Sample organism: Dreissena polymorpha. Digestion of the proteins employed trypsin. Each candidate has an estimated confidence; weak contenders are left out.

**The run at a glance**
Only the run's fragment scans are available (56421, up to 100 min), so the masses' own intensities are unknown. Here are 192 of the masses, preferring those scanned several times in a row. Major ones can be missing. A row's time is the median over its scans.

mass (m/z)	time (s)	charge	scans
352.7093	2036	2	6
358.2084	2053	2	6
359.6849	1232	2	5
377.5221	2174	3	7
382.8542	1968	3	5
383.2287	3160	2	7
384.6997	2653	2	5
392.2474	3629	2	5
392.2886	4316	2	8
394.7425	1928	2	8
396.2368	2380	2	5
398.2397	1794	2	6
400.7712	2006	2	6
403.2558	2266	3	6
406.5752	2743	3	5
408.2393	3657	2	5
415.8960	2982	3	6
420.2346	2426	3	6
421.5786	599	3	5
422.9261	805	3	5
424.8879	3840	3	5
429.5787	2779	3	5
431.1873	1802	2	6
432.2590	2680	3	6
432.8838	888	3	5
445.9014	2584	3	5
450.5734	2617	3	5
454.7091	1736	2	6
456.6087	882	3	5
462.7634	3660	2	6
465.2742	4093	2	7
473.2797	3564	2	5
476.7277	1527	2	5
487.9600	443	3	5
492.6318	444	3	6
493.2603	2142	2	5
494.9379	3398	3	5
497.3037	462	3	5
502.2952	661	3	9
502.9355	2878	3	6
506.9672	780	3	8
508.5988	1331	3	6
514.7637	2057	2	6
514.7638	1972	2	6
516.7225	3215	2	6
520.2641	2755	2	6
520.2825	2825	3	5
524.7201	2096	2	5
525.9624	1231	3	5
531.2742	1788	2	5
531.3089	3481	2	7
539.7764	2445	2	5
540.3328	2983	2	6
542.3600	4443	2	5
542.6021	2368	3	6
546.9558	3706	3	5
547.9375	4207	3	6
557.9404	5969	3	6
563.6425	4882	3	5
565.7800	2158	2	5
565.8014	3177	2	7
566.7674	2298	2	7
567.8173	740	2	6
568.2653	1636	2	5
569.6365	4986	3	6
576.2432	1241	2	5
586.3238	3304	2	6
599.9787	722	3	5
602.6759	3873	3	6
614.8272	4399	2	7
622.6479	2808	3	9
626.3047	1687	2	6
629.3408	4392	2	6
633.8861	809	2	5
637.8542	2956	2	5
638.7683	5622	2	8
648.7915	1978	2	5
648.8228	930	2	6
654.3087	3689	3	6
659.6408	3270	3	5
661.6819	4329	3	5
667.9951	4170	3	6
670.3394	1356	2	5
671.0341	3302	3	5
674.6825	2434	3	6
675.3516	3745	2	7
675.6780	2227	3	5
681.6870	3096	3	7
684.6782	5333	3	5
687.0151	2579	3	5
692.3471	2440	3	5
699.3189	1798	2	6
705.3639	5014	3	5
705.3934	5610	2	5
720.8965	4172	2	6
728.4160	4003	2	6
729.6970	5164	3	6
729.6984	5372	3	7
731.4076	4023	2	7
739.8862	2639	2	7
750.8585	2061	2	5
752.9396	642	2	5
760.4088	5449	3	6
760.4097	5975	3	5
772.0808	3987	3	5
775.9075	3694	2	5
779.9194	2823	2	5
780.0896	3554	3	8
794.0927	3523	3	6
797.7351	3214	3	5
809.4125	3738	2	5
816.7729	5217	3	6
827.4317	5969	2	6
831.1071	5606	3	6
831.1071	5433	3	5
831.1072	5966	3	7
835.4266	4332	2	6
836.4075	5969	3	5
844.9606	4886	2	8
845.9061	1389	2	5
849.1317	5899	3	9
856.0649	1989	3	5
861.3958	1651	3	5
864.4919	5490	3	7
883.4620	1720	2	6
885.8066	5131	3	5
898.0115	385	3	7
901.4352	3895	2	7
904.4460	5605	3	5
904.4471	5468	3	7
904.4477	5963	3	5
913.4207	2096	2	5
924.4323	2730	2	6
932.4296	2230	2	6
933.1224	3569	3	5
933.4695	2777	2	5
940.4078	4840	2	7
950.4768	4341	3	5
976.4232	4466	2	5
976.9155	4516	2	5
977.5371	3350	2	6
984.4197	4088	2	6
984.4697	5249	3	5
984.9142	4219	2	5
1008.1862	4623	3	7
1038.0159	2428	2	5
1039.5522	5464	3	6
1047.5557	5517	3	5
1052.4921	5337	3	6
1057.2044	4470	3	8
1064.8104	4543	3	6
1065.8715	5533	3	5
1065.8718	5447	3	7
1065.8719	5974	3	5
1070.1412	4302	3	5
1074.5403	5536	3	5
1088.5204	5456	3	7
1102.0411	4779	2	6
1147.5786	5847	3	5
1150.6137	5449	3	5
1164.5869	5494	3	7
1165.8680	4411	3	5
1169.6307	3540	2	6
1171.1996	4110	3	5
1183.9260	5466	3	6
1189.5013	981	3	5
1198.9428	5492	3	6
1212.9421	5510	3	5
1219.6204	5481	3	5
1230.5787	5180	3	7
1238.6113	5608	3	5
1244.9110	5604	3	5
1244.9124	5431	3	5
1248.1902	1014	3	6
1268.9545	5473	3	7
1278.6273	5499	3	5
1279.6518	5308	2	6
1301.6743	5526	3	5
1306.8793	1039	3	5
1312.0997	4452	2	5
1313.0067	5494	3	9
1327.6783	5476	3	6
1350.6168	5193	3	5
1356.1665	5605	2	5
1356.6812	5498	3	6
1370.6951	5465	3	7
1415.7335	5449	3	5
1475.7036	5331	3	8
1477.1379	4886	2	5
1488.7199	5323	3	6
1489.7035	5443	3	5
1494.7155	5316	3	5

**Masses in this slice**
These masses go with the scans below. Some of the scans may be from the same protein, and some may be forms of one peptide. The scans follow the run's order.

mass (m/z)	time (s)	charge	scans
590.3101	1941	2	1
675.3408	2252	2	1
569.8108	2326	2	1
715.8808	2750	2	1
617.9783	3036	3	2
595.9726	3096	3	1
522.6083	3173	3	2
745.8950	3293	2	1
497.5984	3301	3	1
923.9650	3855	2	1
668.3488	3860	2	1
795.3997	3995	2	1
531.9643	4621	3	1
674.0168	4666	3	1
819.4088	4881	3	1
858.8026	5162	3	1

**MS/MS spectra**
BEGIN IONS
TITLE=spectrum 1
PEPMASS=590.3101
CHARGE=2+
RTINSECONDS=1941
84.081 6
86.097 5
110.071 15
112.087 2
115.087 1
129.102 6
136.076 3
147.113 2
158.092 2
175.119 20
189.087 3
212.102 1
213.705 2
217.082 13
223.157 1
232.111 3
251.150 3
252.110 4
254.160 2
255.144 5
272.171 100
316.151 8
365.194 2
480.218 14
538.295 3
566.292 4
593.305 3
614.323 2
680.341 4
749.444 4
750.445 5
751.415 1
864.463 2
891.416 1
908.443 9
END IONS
Assignment: SEVLHNIDPR (confidence 99%)
Ions assigned: imm(L/I) (86.10); imm(H) (110.07); imm(R-NH3) (112.09); y1-NH3 (158.09); y1 (175.12); a2 (189.09); b2 (217.08); internal LH-CO (223.16); internal LH (251.15); internal HN (252.11); y2-H2O (254.16); y2-NH3 (255.14); y2 (272.17); b3 (316.15); internal LHN (365.19); internal HNID (480.22); a5 (538.30); b5 (566.29); y5 (614.32); b6 (680.34); y7 (864.46); b8-NH3 (891.42); b8 (908.44)

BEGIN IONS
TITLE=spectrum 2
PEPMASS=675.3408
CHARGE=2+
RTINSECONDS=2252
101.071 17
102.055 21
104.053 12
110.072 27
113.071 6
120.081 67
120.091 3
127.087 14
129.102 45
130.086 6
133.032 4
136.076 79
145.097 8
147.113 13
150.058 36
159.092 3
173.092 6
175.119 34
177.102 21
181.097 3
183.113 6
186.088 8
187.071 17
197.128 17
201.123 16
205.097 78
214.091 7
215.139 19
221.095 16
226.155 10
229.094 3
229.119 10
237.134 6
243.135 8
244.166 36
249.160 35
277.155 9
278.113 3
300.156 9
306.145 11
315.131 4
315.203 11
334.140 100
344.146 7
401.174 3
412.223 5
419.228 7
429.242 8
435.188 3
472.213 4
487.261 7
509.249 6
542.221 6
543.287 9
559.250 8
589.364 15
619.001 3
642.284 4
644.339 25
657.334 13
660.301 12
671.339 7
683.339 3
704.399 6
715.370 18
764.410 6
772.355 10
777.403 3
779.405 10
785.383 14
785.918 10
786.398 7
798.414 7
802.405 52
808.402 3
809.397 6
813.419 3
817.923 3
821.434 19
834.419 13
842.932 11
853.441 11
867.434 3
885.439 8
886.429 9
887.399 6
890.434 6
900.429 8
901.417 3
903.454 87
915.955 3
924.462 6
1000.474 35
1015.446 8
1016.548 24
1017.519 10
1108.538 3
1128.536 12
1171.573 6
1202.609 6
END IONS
Assignment: FGEITSATNNAPK (confidence 99%)
Ions assigned: imm(E) (102.06); imm(F) (120.08); y1-H2O (129.10); y1-NH3 (130.09); internal AT-CO (145.10); y1 (147.11); internal AT (173.09); a2 (177.10); internal NA (186.09); internal GE (187.07); internal IT-H2O (197.13); b2 (205.10); internal IT (215.14); y2-H2O (226.16); internal NN (229.09); internal EI (243.14); y2 (244.17); internal GEI (300.16); a3 (306.15); y3 (315.20); b3 (334.14); y4-NH3 (412.22); y4 (429.24); y5 (543.29); y6 (644.34); y7 (715.37); y8-NH3 (785.38); y8 (802.41); y9-H2O (885.44); y9-NH3 (886.43); y9 (903.45); y10 (1016.55); y12 (1202.61)

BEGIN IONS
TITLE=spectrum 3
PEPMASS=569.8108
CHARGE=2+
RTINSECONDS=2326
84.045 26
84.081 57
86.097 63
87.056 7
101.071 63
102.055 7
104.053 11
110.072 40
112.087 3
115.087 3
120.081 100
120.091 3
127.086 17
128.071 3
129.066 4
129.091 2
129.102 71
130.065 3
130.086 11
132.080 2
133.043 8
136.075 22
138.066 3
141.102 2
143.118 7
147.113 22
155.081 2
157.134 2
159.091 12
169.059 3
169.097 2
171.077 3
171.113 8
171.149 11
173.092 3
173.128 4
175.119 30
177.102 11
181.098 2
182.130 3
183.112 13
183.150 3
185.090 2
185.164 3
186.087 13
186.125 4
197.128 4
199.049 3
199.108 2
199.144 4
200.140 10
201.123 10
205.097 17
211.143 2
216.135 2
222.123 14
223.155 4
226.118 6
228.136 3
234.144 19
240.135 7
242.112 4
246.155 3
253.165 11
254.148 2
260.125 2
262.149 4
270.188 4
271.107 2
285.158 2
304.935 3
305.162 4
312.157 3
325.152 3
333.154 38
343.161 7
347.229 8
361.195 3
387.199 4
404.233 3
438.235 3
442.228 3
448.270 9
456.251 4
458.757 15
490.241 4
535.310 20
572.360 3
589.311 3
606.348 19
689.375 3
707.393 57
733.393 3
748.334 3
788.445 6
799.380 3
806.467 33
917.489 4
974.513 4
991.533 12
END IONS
Assignment: FGQVTASTLSK (confidence 99%)
Ions assigned: imm(Q-NH3) (84.05); imm(K-NH3) (84.08); imm(L/I) (86.10); imm(Q) (101.07); imm(F) (120.08); y1-H2O (129.10); y1-NH3 (130.09); y1 (147.11); internal TA-H2O (155.08); internal TA (173.09); internal VT-CO (173.13); a2 (177.10); internal VT-H2O (183.11); internal GQ (186.09); internal QV-CO (200.14); internal VT (201.12); b2 (205.10); y2-H2O (216.14); internal QV (228.14); y2 (234.14); internal TAS-H2O (242.11); internal TAS (260.13); internal GQV (285.16); a3 (305.16); b3 (333.15); y3 (347.23); y4 (448.27); y9-H2O^2+ (458.76); y5 (535.31); y6-NH3 (589.31); y6 (606.35); y7-H2O (689.38); y7 (707.39); y8-H2O (788.45); y8 (806.47); y9-NH3 (917.49); b10-H2O (974.51); y10 (991.53)

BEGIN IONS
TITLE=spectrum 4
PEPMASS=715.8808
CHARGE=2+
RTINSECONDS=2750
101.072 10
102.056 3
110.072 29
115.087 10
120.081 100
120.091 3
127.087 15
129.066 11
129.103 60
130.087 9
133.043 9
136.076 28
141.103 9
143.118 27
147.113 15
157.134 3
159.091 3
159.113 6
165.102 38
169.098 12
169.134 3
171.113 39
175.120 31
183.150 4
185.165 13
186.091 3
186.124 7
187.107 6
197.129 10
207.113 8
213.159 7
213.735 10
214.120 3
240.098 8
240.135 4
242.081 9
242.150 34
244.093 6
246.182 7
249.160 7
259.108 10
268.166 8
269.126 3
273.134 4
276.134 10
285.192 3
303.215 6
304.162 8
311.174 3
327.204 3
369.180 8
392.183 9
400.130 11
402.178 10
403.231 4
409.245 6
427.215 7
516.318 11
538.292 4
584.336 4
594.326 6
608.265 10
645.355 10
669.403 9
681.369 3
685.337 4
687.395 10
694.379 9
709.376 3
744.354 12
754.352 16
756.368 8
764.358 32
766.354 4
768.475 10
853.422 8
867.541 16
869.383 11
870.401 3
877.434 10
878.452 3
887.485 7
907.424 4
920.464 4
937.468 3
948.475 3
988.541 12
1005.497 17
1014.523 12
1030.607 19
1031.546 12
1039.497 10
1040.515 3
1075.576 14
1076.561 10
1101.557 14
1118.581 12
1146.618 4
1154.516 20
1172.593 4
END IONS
Assignment: GLAASGSK[+43.0058]AELVER (confidence 90%)
Ions assigned: imm(E) (102.06); a2 (143.12); b2 (171.11); y1 (175.12); b3 (242.15); y2 (304.16); y3 (403.23); y4 (516.32); y5 (645.36); y7 (887.49); y9-NH3 (1014.52); y9 (1031.55); y10-NH3 (1101.56); y10 (1118.58); y11-NH3 (1172.59)

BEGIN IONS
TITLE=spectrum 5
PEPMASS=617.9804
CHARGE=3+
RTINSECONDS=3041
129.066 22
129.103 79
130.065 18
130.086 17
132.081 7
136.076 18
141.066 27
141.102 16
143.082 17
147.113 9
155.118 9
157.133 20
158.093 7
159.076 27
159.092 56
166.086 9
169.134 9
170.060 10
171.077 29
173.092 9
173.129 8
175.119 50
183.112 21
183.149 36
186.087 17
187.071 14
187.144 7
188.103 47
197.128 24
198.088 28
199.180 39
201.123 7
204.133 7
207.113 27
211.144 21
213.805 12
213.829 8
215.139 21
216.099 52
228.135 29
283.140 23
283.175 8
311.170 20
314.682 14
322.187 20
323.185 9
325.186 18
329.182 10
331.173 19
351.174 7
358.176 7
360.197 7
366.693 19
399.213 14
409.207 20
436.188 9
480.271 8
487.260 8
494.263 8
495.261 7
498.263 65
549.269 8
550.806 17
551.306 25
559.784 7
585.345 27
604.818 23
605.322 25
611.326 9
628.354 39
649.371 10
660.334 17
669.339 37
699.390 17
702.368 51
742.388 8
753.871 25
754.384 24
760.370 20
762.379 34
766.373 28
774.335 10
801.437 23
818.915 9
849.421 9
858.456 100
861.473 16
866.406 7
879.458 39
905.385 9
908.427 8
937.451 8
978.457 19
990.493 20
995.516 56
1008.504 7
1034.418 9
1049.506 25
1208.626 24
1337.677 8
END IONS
Assignment: NTLWEGGVHGVGFVHSR (confidence 99%)
Ions assigned: y1-NH3 (158.09); imm(W) (159.09); y1 (175.12); a2 (188.10); b2-H2O (198.09); b2 (216.10); b3-H2O (311.17); b3 (329.18); y3 (399.21); y4-H2O (480.27); y9^2+ (498.26); y12^2+ (604.82); y12^2+ iso1 (605.32); y13-H2O^2+ (660.33); y13^2+ (669.34); y6 (702.37); y14-NH3^2+ (753.87); y14^2+ (762.38); y7 (801.44); y15^2+ (818.92); y8 (858.46); y9 (995.52); y12 (1208.63); y13 (1337.68)

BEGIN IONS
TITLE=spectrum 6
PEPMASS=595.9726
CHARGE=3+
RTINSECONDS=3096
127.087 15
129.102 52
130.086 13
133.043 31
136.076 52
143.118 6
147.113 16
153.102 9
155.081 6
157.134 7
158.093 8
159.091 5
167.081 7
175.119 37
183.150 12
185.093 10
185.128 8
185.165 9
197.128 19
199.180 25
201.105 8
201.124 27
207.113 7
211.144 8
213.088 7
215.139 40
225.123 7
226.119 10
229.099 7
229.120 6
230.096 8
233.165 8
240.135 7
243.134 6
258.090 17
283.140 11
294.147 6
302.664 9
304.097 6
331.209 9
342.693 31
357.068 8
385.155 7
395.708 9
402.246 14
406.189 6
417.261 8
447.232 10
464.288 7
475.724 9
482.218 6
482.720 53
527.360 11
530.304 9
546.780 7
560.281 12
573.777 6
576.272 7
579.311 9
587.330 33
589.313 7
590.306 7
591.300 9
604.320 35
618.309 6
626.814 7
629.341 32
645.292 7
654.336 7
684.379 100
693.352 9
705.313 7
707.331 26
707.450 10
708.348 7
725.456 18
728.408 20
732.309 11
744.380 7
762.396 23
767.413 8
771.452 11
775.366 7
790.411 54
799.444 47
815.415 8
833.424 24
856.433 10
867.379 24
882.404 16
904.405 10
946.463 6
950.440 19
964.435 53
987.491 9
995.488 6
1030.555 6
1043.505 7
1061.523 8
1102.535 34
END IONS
Assignment: LFRPDVAMGDPGQAGVR (confidence 99%)
Ions assigned: y1-NH3 (158.09); y1 (175.12); a2 (233.17); internal PGQ (283.14); internal MGD (304.10); y3 (331.21); y7^2+ (342.69); y4 (402.25); b3 (417.26); y5 (530.30); y6 (587.33); b5 (629.34); y7 (684.38); b6 (728.41); a7 (771.45); b7 (799.44); y9 (856.43); b10 (1102.54)

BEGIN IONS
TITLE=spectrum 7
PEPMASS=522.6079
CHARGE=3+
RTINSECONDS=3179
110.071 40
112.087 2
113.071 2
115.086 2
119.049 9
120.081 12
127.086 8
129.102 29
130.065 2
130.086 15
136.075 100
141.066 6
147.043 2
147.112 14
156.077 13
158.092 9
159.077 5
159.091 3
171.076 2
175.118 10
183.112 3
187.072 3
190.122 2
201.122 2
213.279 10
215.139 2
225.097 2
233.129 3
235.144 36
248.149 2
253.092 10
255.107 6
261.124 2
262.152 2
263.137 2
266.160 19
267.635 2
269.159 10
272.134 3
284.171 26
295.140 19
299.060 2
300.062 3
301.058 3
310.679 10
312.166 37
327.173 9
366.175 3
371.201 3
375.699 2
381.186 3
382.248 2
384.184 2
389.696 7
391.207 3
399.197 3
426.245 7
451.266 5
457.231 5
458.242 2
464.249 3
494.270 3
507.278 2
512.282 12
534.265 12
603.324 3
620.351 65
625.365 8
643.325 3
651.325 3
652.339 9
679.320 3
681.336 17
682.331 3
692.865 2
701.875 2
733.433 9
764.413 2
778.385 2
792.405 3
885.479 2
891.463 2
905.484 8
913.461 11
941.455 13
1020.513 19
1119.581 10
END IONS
Assignment: YVDRFPYILDHK (confidence 99%)
Ions assigned: imm(H) (110.07); imm(R-NH3) (112.09); imm(F) (120.08); y1-H2O (129.10); y1-NH3 (130.09); imm(Y) (136.08); y1 (147.11); internal DH-CO (225.10); internal PY-CO (233.13); a2 (235.14); internal DH (253.09); internal PY (261.12); b2 (263.14); y2-H2O (266.16); b4^2+ (267.64); internal DR (272.13); y2 (284.17); internal LDH (366.18); internal VDR (371.20); y3-H2O (381.19); b6^2+ (389.70); y3 (399.20); y4-H2O (494.27); y4 (512.28); b4 (534.27); y5 (625.37); y10^2+ (652.34); b5 (681.34); y11-H2O^2+ (692.87); y11^2+ (701.88); b6 (778.39); y7 (885.48); b7 (941.46)

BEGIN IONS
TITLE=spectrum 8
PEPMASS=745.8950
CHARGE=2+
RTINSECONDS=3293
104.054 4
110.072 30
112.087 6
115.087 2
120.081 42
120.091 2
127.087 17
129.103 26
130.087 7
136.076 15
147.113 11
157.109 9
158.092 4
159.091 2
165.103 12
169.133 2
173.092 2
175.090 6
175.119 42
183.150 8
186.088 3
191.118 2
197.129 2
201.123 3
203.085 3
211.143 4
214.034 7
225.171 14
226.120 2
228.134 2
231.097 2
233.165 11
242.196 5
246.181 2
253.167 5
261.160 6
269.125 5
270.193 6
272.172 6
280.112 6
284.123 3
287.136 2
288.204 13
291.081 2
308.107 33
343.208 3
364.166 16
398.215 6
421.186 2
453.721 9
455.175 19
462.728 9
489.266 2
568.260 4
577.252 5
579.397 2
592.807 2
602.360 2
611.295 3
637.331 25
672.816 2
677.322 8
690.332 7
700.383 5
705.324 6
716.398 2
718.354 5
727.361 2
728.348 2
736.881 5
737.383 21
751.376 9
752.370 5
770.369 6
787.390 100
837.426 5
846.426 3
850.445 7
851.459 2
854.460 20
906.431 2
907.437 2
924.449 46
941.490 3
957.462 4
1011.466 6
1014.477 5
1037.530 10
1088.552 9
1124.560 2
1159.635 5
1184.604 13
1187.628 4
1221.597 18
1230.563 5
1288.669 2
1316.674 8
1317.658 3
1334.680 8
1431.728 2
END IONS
Assignment: RLPIVC[+57.0215]DSFVER (confidence 99%)
Ions assigned: imm(R-NH3) (112.09); imm(F) (120.08); y1-H2O (157.11); y1-NH3 (158.09); y1 (175.12); a2 (242.20); b2-NH3 (253.17); b2 (270.19); y2-NH3 (287.14); b8-NH3^2+ (462.73); b5 (579.40); y10^2+ (611.30); y5 (637.33); prec-H2O^2+ (736.88); prec-NH3^2+ (737.38); y6 (752.37); b7-NH3 (837.43); b7 (854.46); b8-NH3 (924.45); b8 (941.49); y8 (1011.47); b9 (1088.55); y9 (1124.56); a10 (1159.64); b10 (1187.63); y10 (1221.60); a11 (1288.67); b11 (1316.67); y11-NH3 (1317.66); y11 (1334.68)

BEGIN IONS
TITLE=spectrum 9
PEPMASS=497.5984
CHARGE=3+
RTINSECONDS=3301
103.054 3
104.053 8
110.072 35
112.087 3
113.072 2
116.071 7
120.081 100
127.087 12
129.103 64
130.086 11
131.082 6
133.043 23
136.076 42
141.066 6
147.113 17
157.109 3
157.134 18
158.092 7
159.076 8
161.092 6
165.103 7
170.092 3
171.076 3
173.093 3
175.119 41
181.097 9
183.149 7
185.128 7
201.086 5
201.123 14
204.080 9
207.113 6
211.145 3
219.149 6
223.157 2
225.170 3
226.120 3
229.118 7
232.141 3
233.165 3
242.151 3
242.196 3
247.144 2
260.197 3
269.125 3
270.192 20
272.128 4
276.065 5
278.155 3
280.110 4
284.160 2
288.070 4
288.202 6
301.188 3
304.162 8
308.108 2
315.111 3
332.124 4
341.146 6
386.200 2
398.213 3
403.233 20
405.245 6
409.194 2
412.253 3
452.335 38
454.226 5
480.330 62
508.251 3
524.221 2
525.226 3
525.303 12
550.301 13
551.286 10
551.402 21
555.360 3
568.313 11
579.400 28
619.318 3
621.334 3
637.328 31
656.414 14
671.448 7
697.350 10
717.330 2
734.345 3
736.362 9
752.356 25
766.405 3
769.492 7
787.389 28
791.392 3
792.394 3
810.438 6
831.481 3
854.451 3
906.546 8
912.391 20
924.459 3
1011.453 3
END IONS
The same neutral mass as scan 8, at another charge and at about the same time. The peaks in common include scan 8's b2, b5, b7, y1, y5, y6 and y8.
Assignment: RLPIVC[+57.0215]DSFVER (confidence 99%)
Ions assigned: imm(R-NH3) (112.09); imm(F) (120.08); b2-NH3^2+ (127.09); imm(C(cam)) (133.04); y1-H2O (157.11); y1-NH3 (158.09); y1 (175.12); a2 (242.20); b2 (270.19); y2 (304.16); y3-NH3 (386.20); y3 (403.23); a4 (452.34); b4 (480.33); y4 (550.30); a5 (551.40); b5 (579.40); y5-H2O (619.32); y5 (637.33); y6-H2O (734.35); y6 (752.36); b7 (854.45); y7 (912.39); b8-NH3 (924.46); y8 (1011.45)

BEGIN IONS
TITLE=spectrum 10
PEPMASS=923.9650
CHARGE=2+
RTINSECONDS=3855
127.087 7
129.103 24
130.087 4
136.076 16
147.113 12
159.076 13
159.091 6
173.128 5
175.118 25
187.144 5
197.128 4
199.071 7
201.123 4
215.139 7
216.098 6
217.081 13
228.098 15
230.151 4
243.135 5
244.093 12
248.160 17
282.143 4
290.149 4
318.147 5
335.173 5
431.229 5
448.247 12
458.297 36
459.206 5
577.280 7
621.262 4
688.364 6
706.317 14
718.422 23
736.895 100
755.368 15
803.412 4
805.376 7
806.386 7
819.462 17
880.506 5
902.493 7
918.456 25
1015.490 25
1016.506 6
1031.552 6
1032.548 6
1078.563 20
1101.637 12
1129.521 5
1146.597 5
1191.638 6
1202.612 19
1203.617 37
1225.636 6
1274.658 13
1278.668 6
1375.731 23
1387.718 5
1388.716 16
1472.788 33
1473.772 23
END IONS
Assignment: SASEPPSIC[+57.0215]VTPYPLTK (confidence 99%)
Ions assigned: y1-H2O (129.10); y1-NH3 (130.09); imm(Y) (136.08); y1 (147.11); b2 (159.08); internal SI-CO (173.13); internal LT-CO (187.14); internal LT-H2O (197.13); internal SE-H2O (199.07); internal SI (201.12); internal LT (215.14); internal SE (217.08); b3-H2O (228.10); y2-H2O (230.15); y2 (248.16); internal PPS (282.14); y4 (458.30); y12^2+ (688.36); y6 (718.42); y13^2+ (736.90); y7 (819.46); y9 (1078.56); b11 (1129.52); y10 (1191.64); y11 (1278.67); y12 (1375.73); y13 (1472.79)

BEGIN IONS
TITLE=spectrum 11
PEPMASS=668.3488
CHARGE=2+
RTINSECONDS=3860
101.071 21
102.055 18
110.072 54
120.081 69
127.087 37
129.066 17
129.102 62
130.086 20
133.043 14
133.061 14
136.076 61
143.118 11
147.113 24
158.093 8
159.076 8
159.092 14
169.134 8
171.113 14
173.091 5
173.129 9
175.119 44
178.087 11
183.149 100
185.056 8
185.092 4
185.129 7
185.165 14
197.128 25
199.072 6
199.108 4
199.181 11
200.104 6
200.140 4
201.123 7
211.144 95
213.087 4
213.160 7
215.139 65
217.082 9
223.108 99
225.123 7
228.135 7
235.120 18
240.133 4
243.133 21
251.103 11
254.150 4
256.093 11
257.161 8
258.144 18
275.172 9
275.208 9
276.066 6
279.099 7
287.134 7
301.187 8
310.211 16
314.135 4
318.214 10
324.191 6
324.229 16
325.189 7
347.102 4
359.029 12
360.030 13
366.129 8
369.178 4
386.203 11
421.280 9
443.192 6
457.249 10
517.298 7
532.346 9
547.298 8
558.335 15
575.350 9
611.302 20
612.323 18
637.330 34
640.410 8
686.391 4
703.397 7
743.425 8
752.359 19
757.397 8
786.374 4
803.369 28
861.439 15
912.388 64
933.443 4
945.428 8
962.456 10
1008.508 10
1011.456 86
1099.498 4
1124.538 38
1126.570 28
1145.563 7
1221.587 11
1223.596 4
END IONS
Assignment: LPIVC[+57.0215]DSFVER picked at isotope +1 (confidence 90%)
Ions assigned: imm(E) (102.06); imm(F) (120.08); imm(C(cam)) (133.04); y1-NH3 (158.09); y1 (175.12); a2 (183.15); b2 (211.14); y2-NH3 (287.13); internal PIV (310.21); b3 (324.23); y3-NH3 (386.20); y10^2+ (611.30); y5 (637.33); y6 (752.36); y7 (912.39); y8 (1011.46); y9 (1124.54); y10 (1221.59)

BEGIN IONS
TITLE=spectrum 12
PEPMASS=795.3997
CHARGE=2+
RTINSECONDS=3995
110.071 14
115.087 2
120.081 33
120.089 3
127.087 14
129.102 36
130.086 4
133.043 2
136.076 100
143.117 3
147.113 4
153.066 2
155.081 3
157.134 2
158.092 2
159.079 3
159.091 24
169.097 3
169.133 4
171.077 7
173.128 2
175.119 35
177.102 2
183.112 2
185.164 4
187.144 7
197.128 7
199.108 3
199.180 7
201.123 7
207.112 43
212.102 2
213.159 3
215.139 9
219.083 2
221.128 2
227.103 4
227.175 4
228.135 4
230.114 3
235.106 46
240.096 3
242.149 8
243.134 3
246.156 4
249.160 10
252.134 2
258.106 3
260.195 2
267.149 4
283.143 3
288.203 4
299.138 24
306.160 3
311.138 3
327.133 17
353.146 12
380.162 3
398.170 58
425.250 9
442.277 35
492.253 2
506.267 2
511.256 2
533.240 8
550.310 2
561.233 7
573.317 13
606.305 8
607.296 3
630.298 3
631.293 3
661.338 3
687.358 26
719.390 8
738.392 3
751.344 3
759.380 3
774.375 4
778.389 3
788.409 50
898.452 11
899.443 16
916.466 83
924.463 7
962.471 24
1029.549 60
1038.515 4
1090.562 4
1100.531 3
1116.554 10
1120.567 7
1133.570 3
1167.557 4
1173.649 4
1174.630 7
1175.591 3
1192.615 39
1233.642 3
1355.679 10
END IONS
Assignment: SFYYIQTNMPVAR (confidence 90%)
Ions assigned: imm(F) (120.08); imm(Y) (136.08); y1-NH3 (158.09); internal PV-CO (169.13); y1 (175.12); internal PV (197.13); a2 (207.11); internal QT-H2O (212.10); internal QT (230.11); b2 (235.11); internal IQ (242.15); y2 (246.16); internal FY-CO (283.14); internal YY-CO (299.14); internal FY (311.14); internal YY (327.13); b3-H2O (380.16); b3 (398.17); y4-NH3 (425.25); y4 (442.28); a4 (533.24); b4 (561.23); y5 (573.32); y6 (687.36); y7 (788.41); y8-H2O (898.45); y8-NH3 (899.44); y8 (916.47); y9 (1029.55); y10-NH3 (1175.59); y10 (1192.62); y11 (1355.68)

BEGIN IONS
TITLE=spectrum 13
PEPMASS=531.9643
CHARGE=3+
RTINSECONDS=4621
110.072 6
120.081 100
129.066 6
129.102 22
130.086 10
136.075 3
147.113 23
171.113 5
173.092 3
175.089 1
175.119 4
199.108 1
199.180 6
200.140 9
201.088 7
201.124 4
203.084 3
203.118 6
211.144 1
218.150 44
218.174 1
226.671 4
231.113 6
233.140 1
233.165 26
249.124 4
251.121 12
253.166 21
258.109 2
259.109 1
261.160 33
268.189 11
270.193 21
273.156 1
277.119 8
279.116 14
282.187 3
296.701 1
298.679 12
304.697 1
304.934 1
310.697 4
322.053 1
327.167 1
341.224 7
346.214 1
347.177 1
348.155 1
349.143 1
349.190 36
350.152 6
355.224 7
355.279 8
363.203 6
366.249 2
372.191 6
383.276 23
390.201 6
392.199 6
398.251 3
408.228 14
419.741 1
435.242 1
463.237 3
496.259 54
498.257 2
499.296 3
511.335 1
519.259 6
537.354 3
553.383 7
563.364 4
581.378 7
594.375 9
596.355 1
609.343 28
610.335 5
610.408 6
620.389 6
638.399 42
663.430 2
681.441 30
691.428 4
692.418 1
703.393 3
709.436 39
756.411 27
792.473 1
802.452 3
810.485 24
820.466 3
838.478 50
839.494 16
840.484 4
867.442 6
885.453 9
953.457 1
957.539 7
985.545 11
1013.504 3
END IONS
Assignment: LRLPTGAEFLFMAK (confidence 99%)
Ions assigned: imm(F) (120.08); internal GA (129.07); y1-H2O (129.10); y1-NH3 (130.09); y1 (147.11); internal PT-CO (171.11); internal AE-CO (173.09); internal MA-CO (175.09); internal PT (199.11); y2-H2O (200.14); internal AE (201.09); y2-NH3 (201.12); internal MA (203.08); internal LP (211.14); y2 (218.15); internal FL-CO (233.17); internal EF-CO (249.12); internal FM-CO (251.12); b2-NH3 (253.17); internal GAE (258.11); internal EF-H2O (259.11); internal FL (261.16); b2 (270.19); internal EF (277.12); internal FM (279.12); b5-H2O^2+ (282.19); b6-H2O^2+ (310.70); internal PTGA (327.17); b7-H2O^2+ (346.21); internal AEF (348.16); y3 (349.19); internal FMA (350.15); b7^2+ (355.22); a3 (355.28); b3-NH3 (366.25); internal EFL-H2O (372.19); b3 (383.28); internal EFL (390.20); internal LFM (392.20); internal FLF (408.23); b8^2+ (419.74); internal LFMA (463.24); y4 (496.26); y9-H2O^2+ (498.26); a5 (553.38); b5-H2O (563.36); b5 (581.38); y5 (609.34); a6 (610.41); b6-H2O (620.39); b6 (638.40); a7 (681.44); b7-H2O (691.43); b7 (709.44); y6 (756.41); a8 (810.49); b8-H2O (820.47); b8 (838.48); y7-H2O (867.44); y7 (885.45); b9 (985.55); y9 (1013.50)

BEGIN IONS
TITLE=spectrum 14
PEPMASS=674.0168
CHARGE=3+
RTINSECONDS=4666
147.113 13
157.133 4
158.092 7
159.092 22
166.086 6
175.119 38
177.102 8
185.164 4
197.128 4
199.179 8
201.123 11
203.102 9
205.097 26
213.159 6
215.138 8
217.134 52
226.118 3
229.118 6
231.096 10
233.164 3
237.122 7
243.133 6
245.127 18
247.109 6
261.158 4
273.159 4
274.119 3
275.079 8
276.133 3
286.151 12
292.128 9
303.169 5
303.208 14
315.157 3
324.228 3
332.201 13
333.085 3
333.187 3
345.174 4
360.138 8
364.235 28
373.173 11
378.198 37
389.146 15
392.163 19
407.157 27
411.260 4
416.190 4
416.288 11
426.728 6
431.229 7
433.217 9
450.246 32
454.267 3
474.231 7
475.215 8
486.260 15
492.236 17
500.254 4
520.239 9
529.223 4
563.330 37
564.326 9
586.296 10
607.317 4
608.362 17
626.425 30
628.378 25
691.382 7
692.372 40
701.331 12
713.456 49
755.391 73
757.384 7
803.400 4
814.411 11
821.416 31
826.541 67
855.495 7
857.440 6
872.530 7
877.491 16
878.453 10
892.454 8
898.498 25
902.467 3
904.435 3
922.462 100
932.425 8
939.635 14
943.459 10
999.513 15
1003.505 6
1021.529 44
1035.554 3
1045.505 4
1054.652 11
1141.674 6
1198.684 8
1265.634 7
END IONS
Assignment: LLHPFM[+15.9949]PFVTEELFQR (confidence 99%)
Ions assigned: y1-NH3 (158.09); y1 (175.12); a2 (199.18); y2-NH3 (286.15); internal TEE (360.14); b3 (364.24); b6^2+ (378.20); internal PFM[+15.9949] (392.16); b7^2+ (426.73); y3-NH3 (433.22); y3 (450.25); internal HPFM[+15.9949] (529.22); y4 (563.33); y5 (692.37); b6 (755.39); y6-H2O (803.40); y6 (821.42); y7 (922.46); b8 (999.51); y8 (1021.53)

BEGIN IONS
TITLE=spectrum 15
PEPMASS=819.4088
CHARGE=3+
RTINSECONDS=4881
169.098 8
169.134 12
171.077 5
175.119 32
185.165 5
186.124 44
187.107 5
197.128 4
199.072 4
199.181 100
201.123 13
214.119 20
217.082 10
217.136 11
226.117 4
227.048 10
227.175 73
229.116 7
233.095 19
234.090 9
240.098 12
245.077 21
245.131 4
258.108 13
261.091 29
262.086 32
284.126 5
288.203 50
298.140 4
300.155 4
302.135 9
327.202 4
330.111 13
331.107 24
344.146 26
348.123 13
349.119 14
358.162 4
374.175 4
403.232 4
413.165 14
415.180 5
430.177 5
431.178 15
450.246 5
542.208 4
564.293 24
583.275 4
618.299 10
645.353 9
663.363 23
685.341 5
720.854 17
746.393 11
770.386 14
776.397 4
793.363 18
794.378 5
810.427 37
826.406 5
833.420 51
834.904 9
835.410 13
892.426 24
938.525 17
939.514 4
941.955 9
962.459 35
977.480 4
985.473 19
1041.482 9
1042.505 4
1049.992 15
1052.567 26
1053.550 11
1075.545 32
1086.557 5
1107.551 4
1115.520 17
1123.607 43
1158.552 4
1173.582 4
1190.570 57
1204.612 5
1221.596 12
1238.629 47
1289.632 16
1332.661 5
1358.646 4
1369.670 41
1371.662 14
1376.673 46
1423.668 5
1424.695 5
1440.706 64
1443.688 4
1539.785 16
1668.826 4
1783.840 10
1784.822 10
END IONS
Assignment: LLMESVDEVAMDANKFVNFQR (confidence 90%)
Ions assigned: internal SV-H2O (169.10); y1 (175.12); internal VN-CO (186.12); internal SV (187.11); internal ES-H2O (199.07); a2 (199.18); internal VN (214.12); internal ES (217.08); internal LM-CO (217.14); b2 (227.18); internal ME-CO (233.10); internal DE (245.08); internal LM (245.13); internal ME (261.09); internal SVD-H2O (284.13); internal EVA (300.16); internal SVD (302.14); internal MES-H2O (330.11); internal VDE (344.15); internal MES (348.12); internal LME (374.18); internal DEVA (415.18); internal ESVD (431.18); y3 (450.25); y4 (564.29); y5 (663.36); y11^2+ (685.34); y12^2+ (720.85); y13^2+ (770.39); y6 (810.43); y14-NH3^2+ (826.41); y14^2+ (834.90); y14^2+ iso1 (835.41); y15^2+ (892.43); y7 (938.53); y16^2+ (941.96); y17^2+ (985.47); y18-NH3^2+ (1041.48); y18^2+ (1049.99); y8 (1052.57); y19^2+ (1115.52); y9 (1123.61); y10-NH3 (1221.60); y10 (1238.63); y11 (1369.67); y12-NH3 (1423.67); y12 (1440.71); y13 (1539.79); y14 (1668.83); y15 (1783.84)
Looks chimeric with: TC[+57.0215]SVDLEGMLEDLR [z=2] - b2 (262.09); y2 (288.20); b3 (349.12); y3 (403.23); y5 (645.35); y6 (776.40); y7 (833.42); y8 (962.46); y9 (1075.55); y10 (1190.57); y12 (1376.67)

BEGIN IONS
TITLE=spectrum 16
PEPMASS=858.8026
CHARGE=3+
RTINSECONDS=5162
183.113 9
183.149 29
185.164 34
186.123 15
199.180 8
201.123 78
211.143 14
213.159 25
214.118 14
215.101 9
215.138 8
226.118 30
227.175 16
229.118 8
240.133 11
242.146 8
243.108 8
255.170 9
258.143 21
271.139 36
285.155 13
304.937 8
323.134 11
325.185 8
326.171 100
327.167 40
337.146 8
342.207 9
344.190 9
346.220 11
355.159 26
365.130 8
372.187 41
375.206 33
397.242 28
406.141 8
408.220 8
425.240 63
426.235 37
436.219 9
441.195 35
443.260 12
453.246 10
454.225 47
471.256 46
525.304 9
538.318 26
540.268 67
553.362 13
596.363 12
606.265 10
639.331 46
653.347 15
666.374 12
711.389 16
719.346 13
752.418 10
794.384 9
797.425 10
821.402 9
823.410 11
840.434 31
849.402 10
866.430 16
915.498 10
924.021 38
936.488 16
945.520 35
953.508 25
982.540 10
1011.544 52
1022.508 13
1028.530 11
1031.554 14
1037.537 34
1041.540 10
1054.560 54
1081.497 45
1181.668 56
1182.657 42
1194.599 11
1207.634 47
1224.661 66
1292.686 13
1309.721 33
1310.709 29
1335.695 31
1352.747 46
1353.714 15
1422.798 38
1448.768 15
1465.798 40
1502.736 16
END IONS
Assignment: SLGNVVDPLDVIQGITLEDLHK[+43.0058]R (confidence 90%)
Ions assigned: b2-H2O (183.11); b2 (201.12); b3-H2O (240.13); y3^2+ (242.15); b3 (258.14); internal GNV (271.14); internal LGN (285.16); internal DPL (326.17); a4 (344.19); y2 (346.22); b4-NH3 (355.16); b4 (372.19); internal VDPL (425.24); internal DPLD (441.20); a5 (443.26); b5-H2O (453.25); b5-NH3 (454.23); b5 (471.26); y4 (596.36); y5 (711.39); y6-NH3 (823.41); y6 (840.43); y7-NH3 (936.49); y16^2+ (945.52); y7 (953.51); y8-NH3 (1037.54); y8 (1054.56); y10-NH3 (1207.63); y10 (1224.66); y11-NH3 (1335.70); y11 (1352.75); y12-NH3 (1448.77); y12 (1465.80)

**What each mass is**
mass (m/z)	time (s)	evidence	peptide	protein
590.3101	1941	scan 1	SEVLHNIDPR	Sulfatase N-terminal domain-containing protein (A0A9D4M5H1)
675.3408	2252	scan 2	FGEITSATNNAPK	SAP domain-containing protein (A0A9D4J527)
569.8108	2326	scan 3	FGQVTASTLSK	SAP domain-containing protein (A0A9D4J527)
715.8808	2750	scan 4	GLAASGSK[+43.0058]AELVER	SAP domain-containing protein (A0A9D4J527)
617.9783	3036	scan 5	NTLWEGGVHGVGFVHSR	Sulfatase N-terminal domain-containing protein (A0A9D4M5H1)
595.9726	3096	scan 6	LFRPDVAMGDPGQAGVR	Tyrosine-protein phosphatase non-receptor type 13 (A0A9D4I5G4)
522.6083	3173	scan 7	YVDRFPYILDHK	Sulfatase N-terminal domain-containing protein (A0A9D4M5H1)
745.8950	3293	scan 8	RLPIVC[+57.0215]DSFVER	Valine--tRNA ligase (A0A9D4R1F4)
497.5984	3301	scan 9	RLPIVC[+57.0215]DSFVER	Valine--tRNA ligase (A0A9D4R1F4)
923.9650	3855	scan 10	SASEPPSIC[+57.0215]VTPYPLTK	Valine--tRNA ligase (A0A9D4R1F4)
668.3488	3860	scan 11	LPIVC[+57.0215]DSFVER picked at isotope +1	Valine--tRNA ligase (A0A9D4R1F4)
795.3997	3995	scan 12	SFYYIQTNMPVAR	Uncharacterized protein (A0A9D4E9Q6)
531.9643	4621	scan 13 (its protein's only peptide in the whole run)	LRLPTGAEFLFMAK	Uncharacterized protein (A0A9D4LF84) (rests on one peptide)
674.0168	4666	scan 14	LLHPFM[+15.9949]PFVTEELFQR	Valine--tRNA ligase (A0A9D4R1F4)
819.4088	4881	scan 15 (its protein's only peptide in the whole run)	LLMESVDEVAMDANKFVNFQR	eIF3h C-terminal domain-containing protein (A0A9D4CS36) (rests on one peptide)
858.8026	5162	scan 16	SLGNVVDPLDVIQGITLEDLHK[+43.0058]R	Valine--tRNA ligase (A0A9D4R1F4)

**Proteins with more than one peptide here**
- Scans 1, 5 and 7: 3 peptides of Sulfatase N-terminal domain-containing protein (DPMN_031888, A0A9D4M5H1). These scans cover residues 258-269, 330-346 and 400-409 of its 564 residues.
- Scans 2, 3 and 4: 3 peptides of SAP domain-containing protein (DPMN_149541, A0A9D4J527). These scans cover residues 24-37, 151-161 and 175-187 of its 213 residues.
- Scans 8, 9, 10, 11, 14 and 16: 5 peptides of Valine--tRNA ligase (DPMN_092184, A0A9D4R1F4). These scans cover residues 367-378, 661-683, 854-869 and 874-890 of its 1059 residues.